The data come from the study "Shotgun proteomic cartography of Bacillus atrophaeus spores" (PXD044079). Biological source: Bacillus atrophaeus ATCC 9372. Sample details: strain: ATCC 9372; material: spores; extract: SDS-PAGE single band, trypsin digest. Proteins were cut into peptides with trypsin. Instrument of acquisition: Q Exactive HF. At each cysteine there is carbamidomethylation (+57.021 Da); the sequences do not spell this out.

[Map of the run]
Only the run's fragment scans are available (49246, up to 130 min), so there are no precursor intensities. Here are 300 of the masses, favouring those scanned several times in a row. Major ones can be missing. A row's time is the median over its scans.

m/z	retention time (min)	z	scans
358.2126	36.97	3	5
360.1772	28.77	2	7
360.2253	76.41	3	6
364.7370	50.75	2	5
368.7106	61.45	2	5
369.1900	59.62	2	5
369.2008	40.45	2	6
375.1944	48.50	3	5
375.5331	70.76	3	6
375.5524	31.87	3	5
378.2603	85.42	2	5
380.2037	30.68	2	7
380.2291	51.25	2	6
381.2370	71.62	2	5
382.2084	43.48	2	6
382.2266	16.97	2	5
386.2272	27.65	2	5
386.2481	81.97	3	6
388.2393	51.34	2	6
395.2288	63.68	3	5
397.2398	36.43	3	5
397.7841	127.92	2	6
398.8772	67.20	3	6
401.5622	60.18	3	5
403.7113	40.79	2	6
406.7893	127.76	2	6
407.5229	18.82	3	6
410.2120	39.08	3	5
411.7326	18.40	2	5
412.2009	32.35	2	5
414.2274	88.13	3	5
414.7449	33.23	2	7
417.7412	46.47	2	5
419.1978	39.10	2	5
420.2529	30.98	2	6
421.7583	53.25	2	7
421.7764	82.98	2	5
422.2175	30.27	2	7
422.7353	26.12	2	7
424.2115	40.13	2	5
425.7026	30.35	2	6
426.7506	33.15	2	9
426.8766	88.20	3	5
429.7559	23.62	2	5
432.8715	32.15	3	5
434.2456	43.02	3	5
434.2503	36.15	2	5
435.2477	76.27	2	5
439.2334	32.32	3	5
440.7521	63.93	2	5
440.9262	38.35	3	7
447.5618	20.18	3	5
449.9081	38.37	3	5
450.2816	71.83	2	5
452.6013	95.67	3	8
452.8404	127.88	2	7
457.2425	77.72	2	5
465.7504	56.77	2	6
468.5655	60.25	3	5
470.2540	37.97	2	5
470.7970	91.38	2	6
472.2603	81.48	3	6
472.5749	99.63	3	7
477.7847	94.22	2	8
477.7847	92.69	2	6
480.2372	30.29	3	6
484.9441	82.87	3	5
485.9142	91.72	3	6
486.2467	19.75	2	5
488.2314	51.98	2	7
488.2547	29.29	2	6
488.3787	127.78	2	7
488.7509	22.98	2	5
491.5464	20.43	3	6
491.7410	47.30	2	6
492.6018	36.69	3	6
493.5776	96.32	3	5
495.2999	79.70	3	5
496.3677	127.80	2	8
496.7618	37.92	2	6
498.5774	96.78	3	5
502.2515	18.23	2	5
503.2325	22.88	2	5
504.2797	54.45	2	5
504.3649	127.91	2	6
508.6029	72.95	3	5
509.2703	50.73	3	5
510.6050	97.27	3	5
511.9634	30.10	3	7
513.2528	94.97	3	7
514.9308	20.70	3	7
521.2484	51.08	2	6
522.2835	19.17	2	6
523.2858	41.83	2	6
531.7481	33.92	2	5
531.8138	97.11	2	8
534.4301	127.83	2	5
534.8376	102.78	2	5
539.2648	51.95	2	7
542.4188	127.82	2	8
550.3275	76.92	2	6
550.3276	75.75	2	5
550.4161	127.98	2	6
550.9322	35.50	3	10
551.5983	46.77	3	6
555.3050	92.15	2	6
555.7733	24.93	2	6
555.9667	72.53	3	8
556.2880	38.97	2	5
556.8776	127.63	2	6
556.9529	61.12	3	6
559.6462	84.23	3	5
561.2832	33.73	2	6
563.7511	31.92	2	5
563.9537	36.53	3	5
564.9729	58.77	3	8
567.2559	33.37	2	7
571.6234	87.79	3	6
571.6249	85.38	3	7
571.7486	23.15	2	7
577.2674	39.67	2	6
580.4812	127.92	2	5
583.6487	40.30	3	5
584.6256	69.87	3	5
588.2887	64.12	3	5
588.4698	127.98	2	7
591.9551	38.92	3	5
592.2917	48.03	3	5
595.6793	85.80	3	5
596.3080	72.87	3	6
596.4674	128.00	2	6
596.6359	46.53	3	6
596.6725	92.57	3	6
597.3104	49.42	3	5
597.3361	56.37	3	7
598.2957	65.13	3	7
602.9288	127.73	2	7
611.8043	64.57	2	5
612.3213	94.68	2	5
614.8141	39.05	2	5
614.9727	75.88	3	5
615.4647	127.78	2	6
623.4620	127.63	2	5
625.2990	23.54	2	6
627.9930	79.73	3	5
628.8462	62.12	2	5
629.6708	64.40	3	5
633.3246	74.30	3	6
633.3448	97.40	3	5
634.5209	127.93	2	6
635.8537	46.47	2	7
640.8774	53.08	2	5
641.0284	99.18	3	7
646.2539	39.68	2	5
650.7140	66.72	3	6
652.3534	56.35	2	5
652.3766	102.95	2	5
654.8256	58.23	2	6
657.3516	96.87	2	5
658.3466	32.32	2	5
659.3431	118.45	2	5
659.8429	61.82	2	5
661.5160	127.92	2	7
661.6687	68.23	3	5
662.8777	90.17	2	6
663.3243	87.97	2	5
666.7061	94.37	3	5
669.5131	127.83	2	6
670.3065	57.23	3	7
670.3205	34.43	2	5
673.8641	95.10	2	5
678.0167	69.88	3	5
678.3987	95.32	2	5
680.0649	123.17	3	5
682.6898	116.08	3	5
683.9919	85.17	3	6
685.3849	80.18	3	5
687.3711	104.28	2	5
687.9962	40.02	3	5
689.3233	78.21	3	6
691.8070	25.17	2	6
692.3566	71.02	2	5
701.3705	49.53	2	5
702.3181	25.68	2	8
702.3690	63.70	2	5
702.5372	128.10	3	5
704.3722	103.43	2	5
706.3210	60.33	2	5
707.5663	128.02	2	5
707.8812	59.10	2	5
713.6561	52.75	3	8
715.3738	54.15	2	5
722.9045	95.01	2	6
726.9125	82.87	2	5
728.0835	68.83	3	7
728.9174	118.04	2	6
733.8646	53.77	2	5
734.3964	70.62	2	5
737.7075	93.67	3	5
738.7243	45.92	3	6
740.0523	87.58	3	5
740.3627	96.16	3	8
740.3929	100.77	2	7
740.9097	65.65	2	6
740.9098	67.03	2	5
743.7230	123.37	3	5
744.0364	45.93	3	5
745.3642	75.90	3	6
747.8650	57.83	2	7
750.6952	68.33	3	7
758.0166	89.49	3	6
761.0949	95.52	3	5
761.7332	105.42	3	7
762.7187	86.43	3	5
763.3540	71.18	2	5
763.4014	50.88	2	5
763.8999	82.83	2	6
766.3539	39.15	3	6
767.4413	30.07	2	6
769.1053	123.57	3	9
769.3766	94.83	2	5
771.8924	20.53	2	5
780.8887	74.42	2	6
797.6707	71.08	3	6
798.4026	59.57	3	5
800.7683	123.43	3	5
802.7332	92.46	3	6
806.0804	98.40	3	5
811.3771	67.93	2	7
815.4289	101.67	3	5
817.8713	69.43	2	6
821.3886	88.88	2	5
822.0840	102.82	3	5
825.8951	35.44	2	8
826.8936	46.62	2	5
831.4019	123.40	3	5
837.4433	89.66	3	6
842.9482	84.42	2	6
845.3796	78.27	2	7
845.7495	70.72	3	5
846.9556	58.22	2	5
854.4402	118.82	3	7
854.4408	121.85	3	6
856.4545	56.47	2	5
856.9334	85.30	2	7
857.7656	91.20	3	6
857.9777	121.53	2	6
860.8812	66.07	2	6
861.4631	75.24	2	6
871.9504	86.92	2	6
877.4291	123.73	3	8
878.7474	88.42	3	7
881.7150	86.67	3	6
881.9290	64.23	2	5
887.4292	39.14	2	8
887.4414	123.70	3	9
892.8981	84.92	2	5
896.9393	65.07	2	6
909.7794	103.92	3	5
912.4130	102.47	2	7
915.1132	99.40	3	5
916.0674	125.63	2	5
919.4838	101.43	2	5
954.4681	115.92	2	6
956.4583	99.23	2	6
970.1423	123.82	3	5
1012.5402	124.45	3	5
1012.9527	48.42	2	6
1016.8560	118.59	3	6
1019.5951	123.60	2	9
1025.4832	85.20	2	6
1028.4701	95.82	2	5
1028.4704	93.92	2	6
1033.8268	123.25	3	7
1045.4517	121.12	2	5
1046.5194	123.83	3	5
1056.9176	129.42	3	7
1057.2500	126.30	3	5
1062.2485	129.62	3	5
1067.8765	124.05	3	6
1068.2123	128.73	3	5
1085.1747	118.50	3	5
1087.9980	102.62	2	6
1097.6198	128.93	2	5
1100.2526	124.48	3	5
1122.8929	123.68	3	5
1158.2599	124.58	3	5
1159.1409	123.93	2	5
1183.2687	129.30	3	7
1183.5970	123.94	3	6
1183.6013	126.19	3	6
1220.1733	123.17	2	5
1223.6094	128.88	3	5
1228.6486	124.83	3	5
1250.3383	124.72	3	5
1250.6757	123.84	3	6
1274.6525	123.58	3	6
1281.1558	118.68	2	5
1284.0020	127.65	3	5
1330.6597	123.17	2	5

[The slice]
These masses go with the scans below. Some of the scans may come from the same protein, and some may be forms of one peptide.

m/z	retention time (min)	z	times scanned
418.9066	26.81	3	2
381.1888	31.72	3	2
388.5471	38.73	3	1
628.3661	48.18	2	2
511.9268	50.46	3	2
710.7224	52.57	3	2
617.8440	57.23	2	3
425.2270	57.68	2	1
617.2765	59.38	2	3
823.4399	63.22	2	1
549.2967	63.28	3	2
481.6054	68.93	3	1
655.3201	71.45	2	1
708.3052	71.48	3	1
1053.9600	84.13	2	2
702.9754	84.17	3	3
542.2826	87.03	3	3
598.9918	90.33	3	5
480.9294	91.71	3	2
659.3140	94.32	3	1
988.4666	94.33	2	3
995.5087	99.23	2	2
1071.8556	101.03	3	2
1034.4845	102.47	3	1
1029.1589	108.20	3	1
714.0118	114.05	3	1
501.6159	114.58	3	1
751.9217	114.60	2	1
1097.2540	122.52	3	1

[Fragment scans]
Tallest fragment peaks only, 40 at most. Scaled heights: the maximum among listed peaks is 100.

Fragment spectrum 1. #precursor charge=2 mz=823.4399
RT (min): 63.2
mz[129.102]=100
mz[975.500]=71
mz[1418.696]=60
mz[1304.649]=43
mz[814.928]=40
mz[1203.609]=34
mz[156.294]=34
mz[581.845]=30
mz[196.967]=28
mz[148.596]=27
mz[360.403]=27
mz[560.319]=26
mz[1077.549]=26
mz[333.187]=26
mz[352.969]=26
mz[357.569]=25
Call: KVNTEVNMAVNLGTR (90%)
Source protein: non-reducing end alpha-L-arabinofuranosidase (BATR1942_12120, A0ABN3ZCB6)
Identified fragments:
333.187	y3
814.928	parent-NH3++
975.500	y9
1203.609	y11
1304.649	y12
1418.696	y13

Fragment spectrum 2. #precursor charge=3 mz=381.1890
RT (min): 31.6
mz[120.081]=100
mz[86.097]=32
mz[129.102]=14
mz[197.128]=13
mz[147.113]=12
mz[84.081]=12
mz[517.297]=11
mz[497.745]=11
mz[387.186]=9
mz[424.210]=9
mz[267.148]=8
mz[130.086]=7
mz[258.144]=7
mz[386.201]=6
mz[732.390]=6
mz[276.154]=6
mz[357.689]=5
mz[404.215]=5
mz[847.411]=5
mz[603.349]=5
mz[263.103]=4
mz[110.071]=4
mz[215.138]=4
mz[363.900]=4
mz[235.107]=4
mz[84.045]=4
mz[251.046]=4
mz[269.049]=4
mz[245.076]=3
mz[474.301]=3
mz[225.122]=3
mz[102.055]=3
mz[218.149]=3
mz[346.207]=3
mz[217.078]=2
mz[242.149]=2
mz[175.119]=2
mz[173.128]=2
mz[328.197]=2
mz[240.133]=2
Call: FFDEEKQAK (99%)
Source protein: Aspartate--tRNA(Asp/Asn) ligase (aspS, A0ABM5LZS3)
Identified fragments:
84.045	immonium E-H2O
84.081	immonium K-NH3
102.055	immonium E
120.081	immonium F
129.102	y1-H2O
130.086	y1-NH3
147.113	y1
218.149	y2
235.107	int. FD-CO
240.133	int. EK-H2O
245.076	int. DE
258.144	int. EK
263.103	int. FD
267.148	a2
328.197	y3-H2O
346.207	y3
357.689	y6-H2O++
386.201	int. EKQ
387.186	int. EEK
424.210	y7++
474.301	y4
497.745	y8++
603.349	y5
732.390	y6
847.411	y7

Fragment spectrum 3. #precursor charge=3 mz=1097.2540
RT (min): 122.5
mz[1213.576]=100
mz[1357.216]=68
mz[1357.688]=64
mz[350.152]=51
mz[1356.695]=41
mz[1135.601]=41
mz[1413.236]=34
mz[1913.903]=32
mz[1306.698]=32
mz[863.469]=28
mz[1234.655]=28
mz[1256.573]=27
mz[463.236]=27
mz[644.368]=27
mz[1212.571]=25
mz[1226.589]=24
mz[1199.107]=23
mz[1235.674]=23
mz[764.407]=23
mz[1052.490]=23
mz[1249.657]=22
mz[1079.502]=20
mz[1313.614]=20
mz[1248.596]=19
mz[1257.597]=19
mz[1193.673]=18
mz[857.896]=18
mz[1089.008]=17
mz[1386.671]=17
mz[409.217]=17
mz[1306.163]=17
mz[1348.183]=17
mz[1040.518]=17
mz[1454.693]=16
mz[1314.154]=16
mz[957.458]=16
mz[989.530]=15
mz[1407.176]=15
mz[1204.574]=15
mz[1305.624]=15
Call: FAMLLTDVSDIVKDTEFKVFSSAVANGGVVK isolated at M+2 (60%)
Source protein: Aspartate--tRNA(Asp/Asn) ligase (aspS, A0ABM5LZS3), if the peptide is right
Identified fragments:
350.152	b3
463.236	b4
644.368	y7
1135.601	y12
1199.107	y23++
1234.655	y13
1306.163	y25++
1314.154	b24-NH3++
1348.183	y26-NH3++
1356.695	y26++
1413.236	y27++

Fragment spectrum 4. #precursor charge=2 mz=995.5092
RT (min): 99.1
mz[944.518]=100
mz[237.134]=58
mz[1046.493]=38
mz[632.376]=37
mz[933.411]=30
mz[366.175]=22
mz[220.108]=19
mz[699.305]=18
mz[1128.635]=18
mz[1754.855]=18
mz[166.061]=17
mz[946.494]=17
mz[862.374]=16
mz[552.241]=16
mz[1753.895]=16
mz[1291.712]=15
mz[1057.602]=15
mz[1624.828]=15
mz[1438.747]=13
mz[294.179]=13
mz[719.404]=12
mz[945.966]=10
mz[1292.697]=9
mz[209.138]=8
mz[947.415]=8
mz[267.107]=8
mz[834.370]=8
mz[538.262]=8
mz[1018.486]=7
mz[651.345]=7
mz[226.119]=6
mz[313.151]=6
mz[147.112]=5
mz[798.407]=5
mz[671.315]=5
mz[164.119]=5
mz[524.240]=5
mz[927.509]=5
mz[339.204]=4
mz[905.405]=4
Call: VHEGEFYALPQSPQLFK (99%)
Source protein: Aspartate--tRNA(Asp/Asn) ligase (aspS, A0ABM5LZS3)
Identified fragments:
147.112	y1
209.138	a2
226.119	int. PQ
237.134	b2
267.107	int. HE
294.179	y2
313.151	int. PQS
339.204	int. LPQ
366.175	b3
538.262	int. PQSPQ
552.241	b5
632.376	y5
651.345	int. PQSPQL
671.315	b12-NH3++
699.305	b6
719.404	y6
834.370	a7
862.374	b7
933.411	b8
944.518	y8
945.966	y16++
1046.493	b9
1057.602	y9
1128.635	y10
1291.712	y11
1438.747	y12
1624.828	y14
1753.895	y15

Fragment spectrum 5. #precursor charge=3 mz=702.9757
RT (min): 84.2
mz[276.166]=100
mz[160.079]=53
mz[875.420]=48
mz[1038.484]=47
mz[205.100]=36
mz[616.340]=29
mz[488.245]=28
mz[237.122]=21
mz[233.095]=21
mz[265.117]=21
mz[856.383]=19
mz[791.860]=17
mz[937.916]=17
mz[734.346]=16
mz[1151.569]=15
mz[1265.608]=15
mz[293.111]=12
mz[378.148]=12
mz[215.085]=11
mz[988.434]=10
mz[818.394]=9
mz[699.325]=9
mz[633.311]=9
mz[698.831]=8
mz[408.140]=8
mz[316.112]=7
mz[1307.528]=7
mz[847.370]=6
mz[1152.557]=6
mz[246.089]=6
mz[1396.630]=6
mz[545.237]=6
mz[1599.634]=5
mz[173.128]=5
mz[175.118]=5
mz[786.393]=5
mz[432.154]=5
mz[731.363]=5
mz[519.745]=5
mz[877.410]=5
Call: MTYEDAMNLYGSDKPDTR (99%)
Source protein: Aspartate--tRNA(Asp/Asn) ligase (aspS, A0ABM5LZS3)
Identified fragments:
175.118	y1
205.100	a2
215.085	b2-H2O
233.095	b2
237.122	int. TY-CO
246.089	int. MN
265.117	int. TY
276.166	y2
293.111	int. YE
316.112	int. EDA
378.148	b3-H2O
408.140	int. YED
432.154	int. DAMN
488.245	y4
519.745	y9++
616.340	y5
633.311	y11++
698.831	y12++
731.363	y6
734.346	y13++
791.860	y14++
818.394	y7
847.370	y15-H2O++
856.383	y15++
875.420	y8
937.916	y16++
988.434	y17++
1038.484	y9
1151.569	y10
1265.608	y11

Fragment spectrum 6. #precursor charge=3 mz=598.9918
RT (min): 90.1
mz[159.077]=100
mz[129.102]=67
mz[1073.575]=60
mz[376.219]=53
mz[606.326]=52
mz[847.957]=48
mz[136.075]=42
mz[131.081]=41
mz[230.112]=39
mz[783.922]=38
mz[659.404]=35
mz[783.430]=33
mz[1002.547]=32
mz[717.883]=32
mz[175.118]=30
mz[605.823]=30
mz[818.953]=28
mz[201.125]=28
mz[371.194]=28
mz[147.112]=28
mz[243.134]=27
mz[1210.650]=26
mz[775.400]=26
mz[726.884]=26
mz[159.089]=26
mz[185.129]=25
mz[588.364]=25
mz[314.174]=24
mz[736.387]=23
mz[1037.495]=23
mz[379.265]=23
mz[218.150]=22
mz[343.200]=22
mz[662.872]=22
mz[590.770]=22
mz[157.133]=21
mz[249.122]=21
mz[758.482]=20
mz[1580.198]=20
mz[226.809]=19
Call: TGAIEIHADEVAVLSAAK (99%)
Source protein: Aspartate--tRNA(Asp/Asn) ligase (aspS, A0ABM5LZS3)
Identified fragments:
129.102	y1-H2O
131.081	a2
147.112	y1
157.133	int. AI-CO
159.077	b2
185.129	int. AI
201.125	y2-NH3
218.150	y2
230.112	b3
243.134	int. IE
314.174	int. AIE
343.200	b4
371.194	int. GAIE
376.219	y4
588.364	y6
605.823	y12++
659.404	y7
717.883	y14-H2O++
726.884	y14++
758.482	y8
775.400	b8-H2O
783.430	y15++
818.953	y16++
1002.547	y10
1037.495	b10
1073.575	y11
1210.650	y12

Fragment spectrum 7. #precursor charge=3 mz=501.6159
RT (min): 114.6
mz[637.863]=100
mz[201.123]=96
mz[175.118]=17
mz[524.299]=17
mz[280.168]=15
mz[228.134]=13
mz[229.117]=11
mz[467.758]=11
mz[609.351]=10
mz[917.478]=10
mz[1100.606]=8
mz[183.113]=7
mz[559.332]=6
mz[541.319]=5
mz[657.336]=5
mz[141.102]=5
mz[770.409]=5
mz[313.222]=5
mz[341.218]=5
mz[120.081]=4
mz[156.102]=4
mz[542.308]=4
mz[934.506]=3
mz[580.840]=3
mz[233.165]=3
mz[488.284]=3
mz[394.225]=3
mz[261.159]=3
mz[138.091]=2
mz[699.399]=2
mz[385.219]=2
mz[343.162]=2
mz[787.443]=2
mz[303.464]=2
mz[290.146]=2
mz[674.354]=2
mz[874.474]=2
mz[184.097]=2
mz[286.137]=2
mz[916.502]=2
Call: DLGGLIFIDLRDR (99%)
Source protein: Aspartate--tRNA(Asp/Asn) ligase (aspS, A0ABM5LZS3)
Identified fragments:
120.081	immonium F
175.118	y1
201.123	a2
228.134	int. LGG
229.117	b2
233.165	int. IF-CO
261.159	int. IF
280.168	y4++
286.137	b3
290.146	y2
341.218	int. LGGL
343.162	b4
385.219	y6-H2O++
394.225	y6++
467.758	y7++
524.299	y8++
541.319	y4-H2O
542.308	y4-NH3
559.332	y4
580.840	y9++
609.351	y10++
637.863	y11++
657.336	y5-NH3
674.354	y5
770.409	y6-NH3
787.443	y6
916.502	y7-H2O
917.478	y7-NH3
934.506	y7

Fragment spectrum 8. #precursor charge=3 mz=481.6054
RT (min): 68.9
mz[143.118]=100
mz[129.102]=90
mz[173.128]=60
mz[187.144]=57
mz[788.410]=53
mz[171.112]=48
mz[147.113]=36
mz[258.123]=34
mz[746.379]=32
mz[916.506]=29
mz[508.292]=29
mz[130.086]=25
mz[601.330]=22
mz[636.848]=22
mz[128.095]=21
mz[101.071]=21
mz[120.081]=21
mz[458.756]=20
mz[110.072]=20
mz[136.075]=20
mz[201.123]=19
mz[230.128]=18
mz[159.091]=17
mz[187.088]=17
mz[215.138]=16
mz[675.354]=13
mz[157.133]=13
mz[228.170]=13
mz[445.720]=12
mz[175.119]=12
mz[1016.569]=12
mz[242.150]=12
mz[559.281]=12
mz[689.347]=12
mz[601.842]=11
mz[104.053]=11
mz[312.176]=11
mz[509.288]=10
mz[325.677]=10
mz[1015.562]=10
Call: GLAWVKVEQEGVK (99%)
Source protein: Aspartate--tRNA(Asp/Asn) ligase (aspS, A0ABM5LZS3)
Identified fragments:
101.071	immonium Q
129.102	y1-H2O
130.086	y1-NH3
143.118	a2
147.113	y1
159.091	immonium W
171.112	b2
228.170	y2-H2O
230.128	int. AW-CO
242.150	b3
258.123	int. AW
458.756	y8++
508.292	y9++
509.288	b5-H2O
601.330	y10++
636.848	y11++
689.347	y6
788.410	y7
916.506	y8

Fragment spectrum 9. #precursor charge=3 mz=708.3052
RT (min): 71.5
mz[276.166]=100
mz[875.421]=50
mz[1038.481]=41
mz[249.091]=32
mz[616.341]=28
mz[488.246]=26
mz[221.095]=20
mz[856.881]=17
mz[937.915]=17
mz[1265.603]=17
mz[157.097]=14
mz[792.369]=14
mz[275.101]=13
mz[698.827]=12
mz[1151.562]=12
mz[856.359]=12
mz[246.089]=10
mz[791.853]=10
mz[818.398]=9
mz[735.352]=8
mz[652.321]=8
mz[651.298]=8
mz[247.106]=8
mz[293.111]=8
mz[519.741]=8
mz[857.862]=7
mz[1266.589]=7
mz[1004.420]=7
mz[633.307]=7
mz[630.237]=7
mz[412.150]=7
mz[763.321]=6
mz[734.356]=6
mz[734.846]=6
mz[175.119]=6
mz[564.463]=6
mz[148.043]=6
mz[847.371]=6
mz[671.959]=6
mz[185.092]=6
Compared with scan 5, this peptide measures about 15.99 Da heavier. The peaks in common include that scan's y9++, y10, y11, y11++, y12++, y13++, y14++ and y16++. Moved by the same mass: that scan's b2 to 249.091.
Call: M(+15.99)TYEDAMNLYGSDKPDTR (99%)
Source protein: Aspartate--tRNA(Asp/Asn) ligase (aspS, A0ABM5LZS3)
Identified fragments:
175.119	y1
185.092	b2-CH4SO
221.095	a2
246.089	int. MN
249.091	b2
275.101	int. YE-H2O
276.166	y2
293.111	int. YE
412.150	b3
488.246	y4
519.741	y9++
616.341	y5
633.307	y11++
698.827	y12++
734.356	y13++
791.853	y14++
818.398	y7
847.371	y15-H2O++
857.862	b15-H2O++
875.421	y8
937.915	y16++
1038.481	y9
1151.562	y10
1265.603	y11

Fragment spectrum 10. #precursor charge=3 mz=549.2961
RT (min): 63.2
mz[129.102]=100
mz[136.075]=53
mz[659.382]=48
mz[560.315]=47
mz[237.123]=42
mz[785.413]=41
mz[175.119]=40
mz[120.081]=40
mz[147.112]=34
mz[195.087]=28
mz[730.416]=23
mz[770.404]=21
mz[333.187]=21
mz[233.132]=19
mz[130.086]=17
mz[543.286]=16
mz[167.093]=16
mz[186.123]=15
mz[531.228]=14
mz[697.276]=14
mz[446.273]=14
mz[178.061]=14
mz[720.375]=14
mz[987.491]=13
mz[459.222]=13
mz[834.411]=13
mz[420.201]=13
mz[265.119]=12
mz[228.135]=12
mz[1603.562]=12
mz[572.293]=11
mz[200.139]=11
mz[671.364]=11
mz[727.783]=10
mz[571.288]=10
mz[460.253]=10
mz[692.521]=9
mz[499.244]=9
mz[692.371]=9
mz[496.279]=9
Call: KVNTEVNMAVNLGTR (99%)
Source protein: non-reducing end alpha-L-arabinofuranosidase (BATR1942_12120, A0ABN3ZCB6)
Identified fragments:
175.119	y1
333.187	y3
446.273	y4
543.286	parent-H2O+++
560.315	y5
572.293	b5
659.382	y6
671.364	b6
730.416	y7
785.413	b7
987.491	b9

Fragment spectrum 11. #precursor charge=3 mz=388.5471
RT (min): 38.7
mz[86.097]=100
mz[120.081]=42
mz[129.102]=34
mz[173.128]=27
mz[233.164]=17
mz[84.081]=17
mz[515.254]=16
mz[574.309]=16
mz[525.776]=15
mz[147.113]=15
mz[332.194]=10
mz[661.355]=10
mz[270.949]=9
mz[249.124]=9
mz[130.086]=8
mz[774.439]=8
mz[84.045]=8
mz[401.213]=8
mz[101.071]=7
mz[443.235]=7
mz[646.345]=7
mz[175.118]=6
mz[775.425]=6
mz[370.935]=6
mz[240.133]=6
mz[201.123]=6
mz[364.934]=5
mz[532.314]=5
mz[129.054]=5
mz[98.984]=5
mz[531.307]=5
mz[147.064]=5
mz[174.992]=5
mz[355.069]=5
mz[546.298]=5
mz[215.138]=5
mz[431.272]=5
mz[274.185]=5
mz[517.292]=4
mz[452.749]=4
Call: IFEKEIQEK (99%)
Source protein: Aspartate--tRNA(Asp/Asn) ligase (aspS, A0ABM5LZS3)
Identified fragments:
84.045	immonium E-H2O
84.081	immonium K-NH3
86.097	immonium L/I
101.071	immonium Q
120.081	immonium F
129.102	y1-H2O
130.086	y1-NH3
147.113	y1
233.164	a2
443.235	y7-H2O++
517.292	y4
525.776	y8++
646.345	y5
774.439	y6

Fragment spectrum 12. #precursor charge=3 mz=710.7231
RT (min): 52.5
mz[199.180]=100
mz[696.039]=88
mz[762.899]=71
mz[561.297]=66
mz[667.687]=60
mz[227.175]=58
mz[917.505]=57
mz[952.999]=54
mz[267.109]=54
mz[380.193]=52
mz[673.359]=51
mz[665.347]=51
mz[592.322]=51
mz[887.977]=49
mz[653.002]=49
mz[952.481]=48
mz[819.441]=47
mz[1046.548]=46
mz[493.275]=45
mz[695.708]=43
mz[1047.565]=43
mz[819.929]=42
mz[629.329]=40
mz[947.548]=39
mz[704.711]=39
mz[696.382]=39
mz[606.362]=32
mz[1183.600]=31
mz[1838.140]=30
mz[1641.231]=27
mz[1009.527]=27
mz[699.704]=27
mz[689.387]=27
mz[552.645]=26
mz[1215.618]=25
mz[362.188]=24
Call: IIEHIVLEHEDIKATNQK (99%)
Source protein: non-reducing end alpha-L-arabinofuranosidase (BATR1942_12120, A0ABN3ZCB6)
Identified fragments:
199.180	a2
227.175	b2
267.109	int. EH
380.193	int. IEH
493.275	b4
561.297	y5
606.362	b5
689.387	y6
704.711	parent-H2O+++
762.899	y13++
819.441	y14++
887.977	y15++
917.505	y8
947.548	b8
952.481	y16++
1046.548	y9
1183.600	y10

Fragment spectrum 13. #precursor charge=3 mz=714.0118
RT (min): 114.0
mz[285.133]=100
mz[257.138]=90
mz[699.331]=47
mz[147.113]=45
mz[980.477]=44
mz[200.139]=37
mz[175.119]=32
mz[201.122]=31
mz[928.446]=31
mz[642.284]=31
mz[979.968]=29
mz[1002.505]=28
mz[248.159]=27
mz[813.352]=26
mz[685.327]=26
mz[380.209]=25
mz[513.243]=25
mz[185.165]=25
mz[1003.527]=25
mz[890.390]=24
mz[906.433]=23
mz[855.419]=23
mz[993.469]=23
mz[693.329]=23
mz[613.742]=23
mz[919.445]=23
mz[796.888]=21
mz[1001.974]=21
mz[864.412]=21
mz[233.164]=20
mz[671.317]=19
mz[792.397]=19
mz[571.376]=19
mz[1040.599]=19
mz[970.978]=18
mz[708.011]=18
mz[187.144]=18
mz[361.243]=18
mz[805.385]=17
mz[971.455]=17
Call: HFLDENGFLDIETPILTK with a calcium ion in place of two protons (+37.947 Da) (unlocalised) (90%)
Source protein: Aspartate--tRNA(Asp/Asn) ligase (aspS, A0ABM5LZS3)
Identified fragments:
147.113	y1
248.159	y2
257.138	a2
285.133	b2
361.243	y3
380.209	b3-H2O
513.243	b4
571.376	y5
613.742	b10++
642.284	b5
708.011	parent-H2O+++
805.385	y14-H2O++
813.352	b7
890.390	b15++
919.445	y16-H2O++
928.446	y16++
993.469	y17-NH3++
1001.974	y17++

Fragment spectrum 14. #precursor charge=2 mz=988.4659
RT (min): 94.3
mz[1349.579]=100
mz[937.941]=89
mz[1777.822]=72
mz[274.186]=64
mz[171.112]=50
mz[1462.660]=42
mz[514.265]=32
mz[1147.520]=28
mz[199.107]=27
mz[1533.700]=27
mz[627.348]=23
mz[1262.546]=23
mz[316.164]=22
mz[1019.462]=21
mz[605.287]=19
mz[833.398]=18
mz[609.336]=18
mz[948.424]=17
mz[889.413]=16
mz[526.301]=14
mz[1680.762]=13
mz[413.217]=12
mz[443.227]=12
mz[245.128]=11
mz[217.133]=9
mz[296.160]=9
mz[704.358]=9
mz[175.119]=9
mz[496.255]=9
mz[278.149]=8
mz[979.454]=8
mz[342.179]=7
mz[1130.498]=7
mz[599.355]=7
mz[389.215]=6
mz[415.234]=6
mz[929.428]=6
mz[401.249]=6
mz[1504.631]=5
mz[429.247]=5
Call: TPPFAISDQADEVSEDVR (99%)
Source protein: Aspartate--tRNA(Asp/Asn) ligase (aspS, A0ABM5LZS3)
Identified fragments:
171.112	a2
175.119	y1
199.107	b2
217.133	int. PF-CO
245.128	int. PF
274.186	y2
278.149	b3-H2O
296.160	b3
316.164	int. PFA
342.179	int. PPF
389.215	y3
413.217	int. PPFA
415.234	a4
429.247	int. PFAI
443.227	b4
496.255	b5-H2O
514.265	b5
526.301	int. PPFAI
599.355	a6
605.287	y5
609.336	b6-H2O
627.348	b6
704.358	y6
833.398	y7
889.413	y16++
929.428	y17-NH3++
937.941	y17++
948.424	y8
979.454	parent-H2O++
1019.462	y9
1130.498	y10-NH3
1147.520	y10
1262.546	y11
1349.579	y12
1462.660	y13
1533.700	y14
1680.762	y15
1777.822	y16

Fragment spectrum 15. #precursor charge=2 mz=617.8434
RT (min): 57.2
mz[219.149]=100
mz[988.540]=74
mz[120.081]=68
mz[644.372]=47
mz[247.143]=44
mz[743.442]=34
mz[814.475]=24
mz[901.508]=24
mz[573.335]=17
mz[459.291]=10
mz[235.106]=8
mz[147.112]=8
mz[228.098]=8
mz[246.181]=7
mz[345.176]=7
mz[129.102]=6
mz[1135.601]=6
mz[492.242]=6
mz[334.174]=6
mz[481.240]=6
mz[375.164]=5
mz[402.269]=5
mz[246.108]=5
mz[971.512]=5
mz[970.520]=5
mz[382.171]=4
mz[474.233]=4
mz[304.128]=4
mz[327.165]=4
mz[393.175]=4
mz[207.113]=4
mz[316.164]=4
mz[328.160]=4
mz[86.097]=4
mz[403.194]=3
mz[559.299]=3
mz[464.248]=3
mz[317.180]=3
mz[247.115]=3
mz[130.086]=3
Call: VFSSAVANGGVVK (99%)
Source protein: Aspartate--tRNA(Asp/Asn) ligase (aspS, A0ABM5LZS3)
Identified fragments:
120.081	immonium F
129.102	y1-H2O
130.086	y1-NH3
147.112	y1
207.113	int. FS-CO
219.149	a2
228.098	int. SSA-H2O
235.106	int. FS
246.108	int. SSA
246.181	y2
247.143	b2
316.164	b3-H2O
328.160	int. NGGV
334.174	b3
345.176	int. SSAV
393.175	int. FSSA
402.269	y4
403.194	b4-H2O
459.291	y5
464.248	a5
474.233	b5-H2O
492.242	b5
559.299	y12-H2O++
573.335	y6
644.372	y7
743.442	y8
814.475	y9
901.508	y10
970.520	y11-H2O
988.540	y11
1135.601	y12

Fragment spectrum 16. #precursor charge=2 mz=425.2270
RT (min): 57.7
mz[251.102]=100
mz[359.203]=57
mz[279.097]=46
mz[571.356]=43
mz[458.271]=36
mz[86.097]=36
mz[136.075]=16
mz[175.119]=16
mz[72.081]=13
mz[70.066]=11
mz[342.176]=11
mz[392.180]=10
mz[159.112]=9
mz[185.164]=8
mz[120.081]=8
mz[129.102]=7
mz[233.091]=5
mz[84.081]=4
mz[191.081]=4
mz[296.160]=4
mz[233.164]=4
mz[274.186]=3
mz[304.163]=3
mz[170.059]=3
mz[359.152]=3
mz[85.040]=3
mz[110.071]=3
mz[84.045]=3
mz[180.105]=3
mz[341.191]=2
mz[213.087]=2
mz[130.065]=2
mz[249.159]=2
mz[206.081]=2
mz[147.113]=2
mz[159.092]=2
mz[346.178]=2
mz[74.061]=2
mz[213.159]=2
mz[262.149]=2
Call: DYLVPSR (99%)
Source protein: Aspartate--tRNA(Asp/Asn) ligase (aspS, A0ABM5LZS3)
Identified fragments:
70.066	immonium P
72.081	immonium V
86.097	immonium L/I
136.075	immonium Y
175.119	y1
185.164	int. LV-CO
213.159	int. LV
251.102	a2
262.149	y2
279.097	b2
341.191	y3-H2O
342.176	y3-NH3
359.203	y3
392.180	b3
458.271	y4
571.356	y5

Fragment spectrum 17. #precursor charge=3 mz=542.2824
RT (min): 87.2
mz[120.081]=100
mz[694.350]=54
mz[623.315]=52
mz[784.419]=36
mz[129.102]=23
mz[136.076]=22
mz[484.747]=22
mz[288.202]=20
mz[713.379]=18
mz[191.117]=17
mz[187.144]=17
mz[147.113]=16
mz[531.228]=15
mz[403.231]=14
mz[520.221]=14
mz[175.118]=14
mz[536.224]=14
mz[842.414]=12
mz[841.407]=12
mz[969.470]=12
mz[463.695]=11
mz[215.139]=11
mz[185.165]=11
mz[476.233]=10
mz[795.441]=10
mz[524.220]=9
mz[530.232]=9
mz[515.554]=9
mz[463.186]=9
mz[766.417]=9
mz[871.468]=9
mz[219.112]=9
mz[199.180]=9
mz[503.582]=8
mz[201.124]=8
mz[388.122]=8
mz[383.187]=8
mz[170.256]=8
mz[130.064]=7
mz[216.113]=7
Call: KDIDALGAFAANYGAK (90%)
Source protein: Aspartate--tRNA(Asp/Asn) ligase (aspS, A0ABM5LZS3)
Identified fragments:
120.081	immonium F
129.102	y1-H2O
136.076	immonium Y
147.113	y1
191.117	int. AF-CO
201.124	y2-NH3
219.112	int. AF
623.315	y6
694.350	y7
713.379	b7
766.417	b8-H2O
784.419	b8
841.407	y8
842.414	y8 M+1
969.470	y10

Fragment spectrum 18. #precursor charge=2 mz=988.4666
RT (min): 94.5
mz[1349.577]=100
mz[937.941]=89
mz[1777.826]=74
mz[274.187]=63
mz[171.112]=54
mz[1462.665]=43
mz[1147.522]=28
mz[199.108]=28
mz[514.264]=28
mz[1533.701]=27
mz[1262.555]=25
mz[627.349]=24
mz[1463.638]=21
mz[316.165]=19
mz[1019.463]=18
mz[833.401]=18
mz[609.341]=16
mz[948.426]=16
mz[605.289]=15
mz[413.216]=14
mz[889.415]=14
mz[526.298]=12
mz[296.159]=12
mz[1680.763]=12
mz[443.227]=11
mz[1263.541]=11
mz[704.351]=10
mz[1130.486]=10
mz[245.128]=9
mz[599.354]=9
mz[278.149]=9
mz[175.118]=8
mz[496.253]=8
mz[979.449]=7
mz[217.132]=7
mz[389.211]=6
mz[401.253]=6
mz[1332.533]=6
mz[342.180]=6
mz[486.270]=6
Same precursor as scan 14 and at about the same time. The peaks in common include that scan's y11, y12, y13, y14, y15, y16, y16++ and y17++.
Call: TPPFAISDQADEVSEDVR (99%)
Source protein: Aspartate--tRNA(Asp/Asn) ligase (aspS, A0ABM5LZS3)
Identified fragments:
171.112	a2
175.118	y1
199.108	b2
217.132	int. PF-CO
245.128	int. PF
274.187	y2
278.149	b3-H2O
296.159	b3
316.165	int. PFA
342.180	int. PPF
389.211	y3
413.216	int. PPFA
443.227	b4
486.270	a5
496.253	b5-H2O
514.264	b5
526.298	int. PPFAI
599.354	a6
605.289	y5
609.341	b6-H2O
627.349	b6
704.351	y6
833.401	y7
889.415	y16++
937.941	y17++
948.426	y8
979.449	parent-H2O++
1019.463	y9
1130.486	y10-NH3
1147.522	y10
1262.555	y11
1349.577	y12
1462.665	y13
1533.701	y14
1680.763	y15
1777.826	y16

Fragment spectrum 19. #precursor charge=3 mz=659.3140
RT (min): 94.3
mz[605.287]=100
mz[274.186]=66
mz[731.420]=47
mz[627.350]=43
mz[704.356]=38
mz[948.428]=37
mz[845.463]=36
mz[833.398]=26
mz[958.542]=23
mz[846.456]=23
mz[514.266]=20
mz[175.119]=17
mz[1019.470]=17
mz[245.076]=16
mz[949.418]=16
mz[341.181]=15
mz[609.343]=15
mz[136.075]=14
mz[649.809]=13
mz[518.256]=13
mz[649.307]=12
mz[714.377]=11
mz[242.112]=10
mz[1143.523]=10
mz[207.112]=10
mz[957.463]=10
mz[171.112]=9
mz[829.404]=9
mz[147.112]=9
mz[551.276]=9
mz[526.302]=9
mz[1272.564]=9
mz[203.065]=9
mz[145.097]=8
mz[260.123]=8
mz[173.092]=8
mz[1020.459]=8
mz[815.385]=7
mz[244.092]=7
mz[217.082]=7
Same neutral mass as scan 18, at another charge and at about the same time. Shared peaks include that scan's b6, y1, y2, y5, y6, y7, y8 and y9.
Call: TPPFAISDQADEVSEDVR (99%)
Source protein: Aspartate--tRNA(Asp/Asn) ligase (aspS, A0ABM5LZS3)
Identified fragments:
171.112	a2
175.119	y1
203.065	int. SD
217.082	int. SE
244.092	int. DQ
245.076	int. DE
274.186	y2
514.266	b5
518.256	y4
526.302	int. PPFAI
605.287	y5
609.343	b6-H2O
627.350	b6
704.356	y6
714.377	b7
815.385	y7-H2O
829.404	b8
833.398	y7
948.428	y8
957.463	b9
1019.470	y9
1143.523	b11
1272.564	b12
Probably co-isolated: TASVINPAIAFGR [z=2] - b2 173.092, b3 260.123, y7 731.420, y8 845.463, y9 958.542

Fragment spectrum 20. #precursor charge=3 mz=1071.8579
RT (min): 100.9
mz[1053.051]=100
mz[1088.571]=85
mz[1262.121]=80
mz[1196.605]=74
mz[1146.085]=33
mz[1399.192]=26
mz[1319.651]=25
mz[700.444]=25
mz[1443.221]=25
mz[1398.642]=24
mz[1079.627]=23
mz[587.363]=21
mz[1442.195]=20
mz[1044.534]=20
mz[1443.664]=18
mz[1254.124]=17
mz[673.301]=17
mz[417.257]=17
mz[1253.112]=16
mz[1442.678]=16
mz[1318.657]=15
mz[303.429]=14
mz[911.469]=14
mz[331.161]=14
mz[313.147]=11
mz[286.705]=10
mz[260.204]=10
Call: TASASCLMTDAPGEVSEAQLDELHLAVNRK (90%)
Source protein: Aspartate--tRNA(Asp/Asn) ligase (aspS, A0ABM5LZS3)
Identified fragments:
313.147	b4-H2O
331.161	b4
417.257	y3
587.363	y5
673.301	b7-H2O
700.444	y6
1044.534	y19-NH3++
1053.051	y19++
1079.627	y9
1088.571	y20++
1146.085	y21++
1196.605	y22++
1253.112	y23-H2O++
1262.121	y23++
1318.657	y24++
1442.195	y26++

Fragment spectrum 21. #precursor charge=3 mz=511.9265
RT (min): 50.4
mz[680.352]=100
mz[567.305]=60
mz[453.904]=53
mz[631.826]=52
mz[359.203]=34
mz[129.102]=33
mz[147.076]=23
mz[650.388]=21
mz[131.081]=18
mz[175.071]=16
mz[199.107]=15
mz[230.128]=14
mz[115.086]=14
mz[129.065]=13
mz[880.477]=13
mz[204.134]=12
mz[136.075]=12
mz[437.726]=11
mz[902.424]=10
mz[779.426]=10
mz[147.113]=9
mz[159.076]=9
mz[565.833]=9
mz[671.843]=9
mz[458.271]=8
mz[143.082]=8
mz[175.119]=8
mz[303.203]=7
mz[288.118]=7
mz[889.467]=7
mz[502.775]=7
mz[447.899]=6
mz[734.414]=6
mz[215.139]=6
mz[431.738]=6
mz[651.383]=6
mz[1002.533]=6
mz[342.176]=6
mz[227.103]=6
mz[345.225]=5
Compared with scan 16, the neutral mass is about 684.32 Da heavier. Shared peaks include that scan's y1, y3 and y4.
Call: SSPEGARDYLVPSR (99%)
Source protein: Aspartate--tRNA(Asp/Asn) ligase (aspS, A0ABM5LZS3)
Identified fragments:
129.065	int. GA
136.075	immonium Y
147.076	a2
175.071	b2
175.119	y1
199.107	int. PE-CO
227.103	int. PE
342.176	y3-NH3
359.203	y3
453.904	y12+++
458.271	y4
567.305	y10++
631.826	y11++
671.843	y12-NH3++
680.352	y12++
734.414	y6

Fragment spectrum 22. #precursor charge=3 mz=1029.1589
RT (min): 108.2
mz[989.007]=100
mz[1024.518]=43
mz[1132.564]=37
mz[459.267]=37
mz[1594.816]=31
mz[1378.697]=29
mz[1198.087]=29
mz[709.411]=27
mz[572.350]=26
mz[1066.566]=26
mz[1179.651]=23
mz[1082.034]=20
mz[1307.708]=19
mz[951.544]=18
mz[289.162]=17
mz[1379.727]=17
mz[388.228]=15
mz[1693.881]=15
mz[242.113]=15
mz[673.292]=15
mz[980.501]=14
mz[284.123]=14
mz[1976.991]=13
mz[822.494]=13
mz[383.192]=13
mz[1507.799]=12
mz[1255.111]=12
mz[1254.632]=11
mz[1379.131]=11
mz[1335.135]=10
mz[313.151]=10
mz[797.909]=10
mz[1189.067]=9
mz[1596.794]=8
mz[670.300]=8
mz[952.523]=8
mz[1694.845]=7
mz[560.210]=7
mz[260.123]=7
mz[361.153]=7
Compared with scan 20, the neutral mass is about 128.10 Da lighter. Moved by the same mass, divided by the ion's charge: scan 20's y3 to 289.162 (y2 here), y5 to 459.267 (y4 here), y6 to 572.350 (y5 here), y9 to 951.544 (y8 here), y19++ to 989.007 (y18++ here).
Call: TASASCLMTDAPGEVSEAQLDELHLAVNR (99%)
Source protein: Aspartate--tRNA(Asp/Asn) ligase (aspS, A0ABM5LZS3)
Identified fragments:
242.113	b3-H2O
260.123	b3
284.123	int. DAP
289.162	y2
313.151	b4-H2O
361.153	int. SCL
383.192	int. PGEV
388.228	y3
459.267	y4
560.210	b6-H2O
572.350	y5
673.292	b7-H2O
709.411	y6
797.909	y14++
822.494	y7
951.544	y8
980.501	y18-NH3++
989.007	y18++
1024.518	y19++
1066.566	y9
1082.034	y20++
1132.564	y21++
1179.651	y10
1189.067	y22-H2O++
1198.087	y22++
1254.632	y23++
1307.708	y11
1507.799	y13
1594.816	y14
1693.881	y15
1976.991	y18

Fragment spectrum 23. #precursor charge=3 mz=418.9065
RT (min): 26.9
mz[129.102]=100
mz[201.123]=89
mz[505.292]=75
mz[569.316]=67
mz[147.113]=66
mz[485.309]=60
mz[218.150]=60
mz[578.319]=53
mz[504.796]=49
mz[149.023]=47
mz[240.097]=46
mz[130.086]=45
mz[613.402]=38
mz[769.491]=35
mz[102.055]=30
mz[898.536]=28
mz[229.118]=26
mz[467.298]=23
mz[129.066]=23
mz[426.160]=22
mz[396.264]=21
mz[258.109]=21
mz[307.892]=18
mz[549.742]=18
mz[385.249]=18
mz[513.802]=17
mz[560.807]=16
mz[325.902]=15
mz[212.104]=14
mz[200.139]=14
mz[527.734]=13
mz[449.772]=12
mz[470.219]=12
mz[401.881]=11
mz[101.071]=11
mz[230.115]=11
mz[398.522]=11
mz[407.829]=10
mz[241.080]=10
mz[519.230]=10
Call: VEQEGVKGPIAK (99%)
Source protein: Aspartate--tRNA(Asp/Asn) ligase (aspS, A0ABM5LZS3)
Identified fragments:
101.071	immonium Q
102.055	immonium E
129.102	y1-H2O
130.086	y1-NH3
147.113	y1
200.139	y2-H2O
201.123	a2
218.150	y2
229.118	b2
230.115	int. EQ-CO
240.097	int. EQ-H2O
258.109	int. EQ
385.249	y8++
396.264	int. KGPI
449.772	y9++
485.309	y5
504.796	y10-H2O++
505.292	y10-NH3++
513.802	y10++
569.316	y11-H2O++
578.319	y11++
613.402	y6
769.491	y8
898.536	y9

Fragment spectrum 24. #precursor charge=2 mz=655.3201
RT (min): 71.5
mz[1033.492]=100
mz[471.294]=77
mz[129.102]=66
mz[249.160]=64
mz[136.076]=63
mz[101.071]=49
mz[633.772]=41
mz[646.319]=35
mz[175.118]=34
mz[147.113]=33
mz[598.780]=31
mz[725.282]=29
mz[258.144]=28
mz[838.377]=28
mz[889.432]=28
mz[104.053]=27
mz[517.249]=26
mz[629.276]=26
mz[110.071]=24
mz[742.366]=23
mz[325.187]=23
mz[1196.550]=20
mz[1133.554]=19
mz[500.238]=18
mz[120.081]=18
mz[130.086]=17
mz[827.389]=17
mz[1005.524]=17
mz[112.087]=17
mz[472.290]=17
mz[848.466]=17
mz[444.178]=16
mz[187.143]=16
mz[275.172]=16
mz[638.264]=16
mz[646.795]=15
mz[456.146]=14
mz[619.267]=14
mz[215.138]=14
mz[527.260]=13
Call: IYGSFIEHMGR (99%)
Source protein: non-reducing end alpha-L-arabinofuranosidase (BATR1942_12120, A0ABN3ZCB6)
Identified fragments:
104.053	immonium M
110.071	immonium H
112.087	immonium R-NH3
120.081	immonium F
136.076	immonium Y
175.118	y1
249.160	a2
500.238	y4
517.249	y9++
527.260	int. FIEH
598.780	y10++
629.276	y5
646.319	parent-H2O++
742.366	y6
889.432	y7
1033.492	y9
1196.550	y10

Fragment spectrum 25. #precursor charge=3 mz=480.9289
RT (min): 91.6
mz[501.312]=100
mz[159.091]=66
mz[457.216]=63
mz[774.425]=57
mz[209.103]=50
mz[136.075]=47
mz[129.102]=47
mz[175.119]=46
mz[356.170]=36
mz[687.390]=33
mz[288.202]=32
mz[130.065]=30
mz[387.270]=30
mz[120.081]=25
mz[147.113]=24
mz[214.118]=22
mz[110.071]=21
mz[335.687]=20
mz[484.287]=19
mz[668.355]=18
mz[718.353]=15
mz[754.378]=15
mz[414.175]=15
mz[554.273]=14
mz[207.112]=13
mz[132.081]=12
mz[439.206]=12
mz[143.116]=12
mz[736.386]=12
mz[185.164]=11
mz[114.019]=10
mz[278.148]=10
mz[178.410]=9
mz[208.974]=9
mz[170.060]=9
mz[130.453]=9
Call: AHFTPLSWNVIR (99%)
Source protein: non-reducing end alpha-L-arabinofuranosidase (BATR1942_12120, A0ABN3ZCB6)
Identified fragments:
110.071	immonium H
120.081	immonium F
159.091	immonium W
175.119	y1
209.103	b2
214.118	int. NV
288.202	y2
335.687	y5-NH3++
356.170	b3
387.270	y3
439.206	b4-H2O
457.216	b4
484.287	y4-NH3
501.312	y4
554.273	b5
687.390	y5
736.386	b7-H2O
754.378	b7
774.425	y6

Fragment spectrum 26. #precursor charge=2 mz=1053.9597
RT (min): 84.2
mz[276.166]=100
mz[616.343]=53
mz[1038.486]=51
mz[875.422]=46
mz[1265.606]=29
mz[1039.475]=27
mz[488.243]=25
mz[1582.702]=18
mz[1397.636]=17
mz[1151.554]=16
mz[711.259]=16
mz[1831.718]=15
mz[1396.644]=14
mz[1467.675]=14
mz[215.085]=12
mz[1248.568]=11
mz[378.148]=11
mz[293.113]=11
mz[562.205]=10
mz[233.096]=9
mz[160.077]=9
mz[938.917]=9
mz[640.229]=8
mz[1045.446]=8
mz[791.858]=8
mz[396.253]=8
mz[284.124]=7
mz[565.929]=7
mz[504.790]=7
The same neutral mass as scan 5, at another charge and at about the same time. Shared peaks include scan 5's y2, y4, y5, y8, y9, y10, y11 and y14++.
Call: MTYEDAMNLYGSDKPDTR (99%)
Source protein: Aspartate--tRNA(Asp/Asn) ligase (aspS, A0ABM5LZS3)
Identified fragments:
215.085	b2-H2O
233.096	b2
276.166	y2
293.113	int. YE
378.148	b3-H2O
488.243	y4
616.343	y5
640.229	b5
711.259	b6
791.858	y14++
875.422	y8
1038.486	y9
1045.446	parent-NH3++
1151.554	y10
1248.568	y11-NH3
1265.606	y11
1396.644	y12
1397.636	y12 M+1
1467.675	y13
1582.702	y14
1831.718	b16

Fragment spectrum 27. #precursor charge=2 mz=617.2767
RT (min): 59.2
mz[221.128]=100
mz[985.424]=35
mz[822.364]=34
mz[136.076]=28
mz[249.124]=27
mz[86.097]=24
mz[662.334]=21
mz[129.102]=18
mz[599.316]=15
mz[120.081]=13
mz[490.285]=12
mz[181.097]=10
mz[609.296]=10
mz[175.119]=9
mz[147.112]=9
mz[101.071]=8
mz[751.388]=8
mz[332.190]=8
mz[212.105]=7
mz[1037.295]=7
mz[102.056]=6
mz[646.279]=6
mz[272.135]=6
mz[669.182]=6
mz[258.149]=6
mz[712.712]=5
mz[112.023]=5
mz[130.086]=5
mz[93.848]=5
Call: TFYCGDITEK (99%)
Source protein: Aspartate--tRNA(Asp/Asn) ligase (aspS, A0ABM5LZS3)
Identified fragments:
86.097	immonium L/I
102.056	immonium E
120.081	immonium F
129.102	y1-H2O
130.086	y1-NH3
136.076	immonium Y
147.112	y1
221.128	a2
249.124	b2
490.285	y4
662.334	y6
822.364	y7
985.424	y8

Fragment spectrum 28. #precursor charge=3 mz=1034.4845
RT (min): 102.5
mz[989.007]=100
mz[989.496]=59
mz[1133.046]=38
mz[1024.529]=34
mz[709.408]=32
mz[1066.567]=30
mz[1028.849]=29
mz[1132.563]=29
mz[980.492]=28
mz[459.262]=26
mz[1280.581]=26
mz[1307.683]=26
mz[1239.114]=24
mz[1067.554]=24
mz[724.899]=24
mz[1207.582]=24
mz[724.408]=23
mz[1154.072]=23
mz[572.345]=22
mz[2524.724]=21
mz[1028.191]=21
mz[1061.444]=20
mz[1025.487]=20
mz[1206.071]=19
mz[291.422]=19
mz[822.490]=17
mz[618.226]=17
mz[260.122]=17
Against scan 22, the neutral mass is about 15.98 Da heavier. The peaks in common include that scan's y5, y6, y7, y9, y11, y18++, y19++ and y21++. Moved by the same mass, divided by the ion's charge: scan 22's y22++ to 1206.071.
Call: TASASCLM(+15.99)TDAPGEVSEAQLDELHLAVNR (90%)
Source protein: Aspartate--tRNA(Asp/Asn) ligase (aspS, A0ABM5LZS3)
Identified fragments:
260.122	b3
459.262	y4
572.345	y5
709.408	y6
822.490	y7
980.492	y18-NH3++
989.007	y18++
1024.529	y19++
1061.444	b11-CH4SO
1066.567	y9
1132.563	y21++
1206.071	y22++
1307.683	y11

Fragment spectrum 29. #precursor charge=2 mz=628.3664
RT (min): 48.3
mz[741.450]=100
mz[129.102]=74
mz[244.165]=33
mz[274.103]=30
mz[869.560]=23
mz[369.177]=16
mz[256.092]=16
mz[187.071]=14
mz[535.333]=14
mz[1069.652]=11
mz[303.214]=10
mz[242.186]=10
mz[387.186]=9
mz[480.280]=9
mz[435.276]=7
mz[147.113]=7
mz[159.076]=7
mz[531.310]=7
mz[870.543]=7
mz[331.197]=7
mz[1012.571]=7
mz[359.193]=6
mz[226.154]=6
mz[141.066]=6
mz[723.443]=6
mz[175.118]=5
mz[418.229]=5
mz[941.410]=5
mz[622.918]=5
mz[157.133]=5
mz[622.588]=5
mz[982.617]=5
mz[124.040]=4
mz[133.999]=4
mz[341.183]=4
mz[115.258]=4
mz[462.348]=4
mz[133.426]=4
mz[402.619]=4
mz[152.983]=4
Call: GESLKPIISSPK (99%)
Source protein: non-reducing end alpha-L-arabinofuranosidase (BATR1942_12120, A0ABN3ZCB6)
Identified fragments:
129.102	y1-H2O
147.113	y1
159.076	a2
187.071	b2
226.154	y2-H2O
242.186	int. LK
244.165	y2
256.092	b3-H2O
274.103	b3
331.197	y3
359.193	a4
369.177	b4-H2O
387.186	b4
418.229	y4
435.276	y8++
531.310	y5
535.333	y10++
723.443	y7-H2O
741.450	y7
982.617	y9
1012.571	b10
1069.652	y10

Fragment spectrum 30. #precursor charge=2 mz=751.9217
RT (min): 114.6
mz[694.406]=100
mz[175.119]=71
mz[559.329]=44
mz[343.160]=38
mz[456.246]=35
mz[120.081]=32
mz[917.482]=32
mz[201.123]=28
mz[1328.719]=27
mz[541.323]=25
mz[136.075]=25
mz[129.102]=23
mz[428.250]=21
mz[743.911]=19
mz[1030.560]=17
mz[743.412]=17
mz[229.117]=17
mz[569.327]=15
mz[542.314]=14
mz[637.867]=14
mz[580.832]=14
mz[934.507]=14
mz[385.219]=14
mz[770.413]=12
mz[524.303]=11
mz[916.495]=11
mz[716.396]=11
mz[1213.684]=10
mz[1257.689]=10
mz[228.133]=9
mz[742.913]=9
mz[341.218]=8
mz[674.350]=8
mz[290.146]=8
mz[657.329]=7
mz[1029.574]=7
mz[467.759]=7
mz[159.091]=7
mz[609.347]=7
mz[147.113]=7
Same neutral mass as scan 7, in a different charge state and at about the same time. The peaks in common include scan 7's y4, y5, y7, y7++, y8++, y9++, y10++ and y11++.
Call: DLGGLIFIDLRDR (99%)
Source protein: Aspartate--tRNA(Asp/Asn) ligase (aspS, A0ABM5LZS3)
Identified fragments:
120.081	immonium F
175.119	y1
201.123	a2
228.133	int. LGG
229.117	b2
290.146	y2
341.218	int. LGGL
343.160	b4
385.219	y6-H2O++
428.250	a5
456.246	b5
467.759	y7++
524.303	y8++
541.323	y4-H2O
559.329	y4
569.327	b6
580.832	y9++
609.347	y10++
637.867	y11++
657.329	y5-NH3
674.350	y5
694.406	y12++
716.396	b7
742.913	parent-H2O++
743.412	parent-NH3++
743.911	parent-NH3++ M+1
770.413	y6-NH3
916.495	y7-H2O
917.482	y7-NH3
934.507	y7
1029.574	y8-H2O
1030.560	y8-NH3
1213.684	b11
1257.689	y11-NH3
1328.719	b12

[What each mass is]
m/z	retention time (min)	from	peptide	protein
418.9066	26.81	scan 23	VEQEGVKGPIAK	aspS
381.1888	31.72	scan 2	FFDEEKQAK	aspS
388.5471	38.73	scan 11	IFEKEIQEK	aspS
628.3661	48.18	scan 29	GESLKPIISSPK	non-reducing end alpha-L-arabinofuranosidase (A0ABN3ZCB6)
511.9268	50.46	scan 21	SSPEGARDYLVPSR	aspS
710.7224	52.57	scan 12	IIEHIVLEHEDIKATNQK	non-reducing end alpha-L-arabinofuranosidase (A0ABN3ZCB6)
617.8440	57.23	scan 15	VFSSAVANGGVVK	aspS
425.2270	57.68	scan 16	DYLVPSR	aspS
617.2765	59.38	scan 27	TFYCGDITEK	aspS
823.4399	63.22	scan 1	KVNTEVNMAVNLGTR	non-reducing end alpha-L-arabinofuranosidase (A0ABN3ZCB6)
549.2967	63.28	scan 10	KVNTEVNMAVNLGTR	non-reducing end alpha-L-arabinofuranosidase (A0ABN3ZCB6)
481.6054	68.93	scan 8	GLAWVKVEQEGVK	aspS
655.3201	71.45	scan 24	IYGSFIEHMGR	non-reducing end alpha-L-arabinofuranosidase (A0ABN3ZCB6)
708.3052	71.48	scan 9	M(+15.99)TYEDAMNLYGSDKPDTR	aspS
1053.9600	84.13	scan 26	MTYEDAMNLYGSDKPDTR	aspS
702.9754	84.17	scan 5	MTYEDAMNLYGSDKPDTR	aspS
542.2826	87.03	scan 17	KDIDALGAFAANYGAK	aspS
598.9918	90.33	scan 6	TGAIEIHADEVAVLSAAK	aspS
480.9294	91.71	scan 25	AHFTPLSWNVIR	non-reducing end alpha-L-arabinofuranosidase (A0ABN3ZCB6)
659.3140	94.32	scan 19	TPPFAISDQADEVSEDVR	aspS
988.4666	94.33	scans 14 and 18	TPPFAISDQADEVSEDVR	aspS
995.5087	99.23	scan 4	VHEGEFYALPQSPQLFK	aspS
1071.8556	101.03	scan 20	TASASCLMTDAPGEVSEAQLDELHLAVNRK	aspS
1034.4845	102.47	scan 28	TASASCLM(+15.99)TDAPGEVSEAQLDELHLAVNR	aspS
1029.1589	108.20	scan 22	TASASCLMTDAPGEVSEAQLDELHLAVNR	aspS
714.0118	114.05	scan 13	HFLDENGFLDIETPILTK, carrying a calcium ion in place of two protons (+37.947 Da) at an undetermined site	aspS
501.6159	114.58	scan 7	DLGGLIFIDLRDR	aspS
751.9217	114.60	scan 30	DLGGLIFIDLRDR	aspS
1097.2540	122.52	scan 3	FAMLLTDVSDIVKDTEFKVFSSAVANGGVVK isolated at M+2 (uncertain)	aspS, if the peptide is right

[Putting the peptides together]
- Scans 1, 10, 12, 24, 25 and 29: 5 peptides of non-reducing end alpha-L-arabinofuranosidase (BATR1942_12120, A0ABN3ZCB6). These scans cover residues 21-31, 116-130, 383-394, 445-462 and 484-495 of its 498 residues.
- Scans 2, 4, 5, 6, 7, 8, 9, 11, 13, 14, 15, 16, 17, 18, 19, 20, 21, 22, 23, 26, 27, 28 and 30: 17 peptides of Aspartate--tRNA(Asp/Asn) ligase (aspS, A0ABM5LZS3). These scans cover residues 5-14, 31-43, 92-127, 156-204, 277-294, 313-325, 339-381, 493-501 and 560-589 of its 592 residues. Scan 3 may belong here too.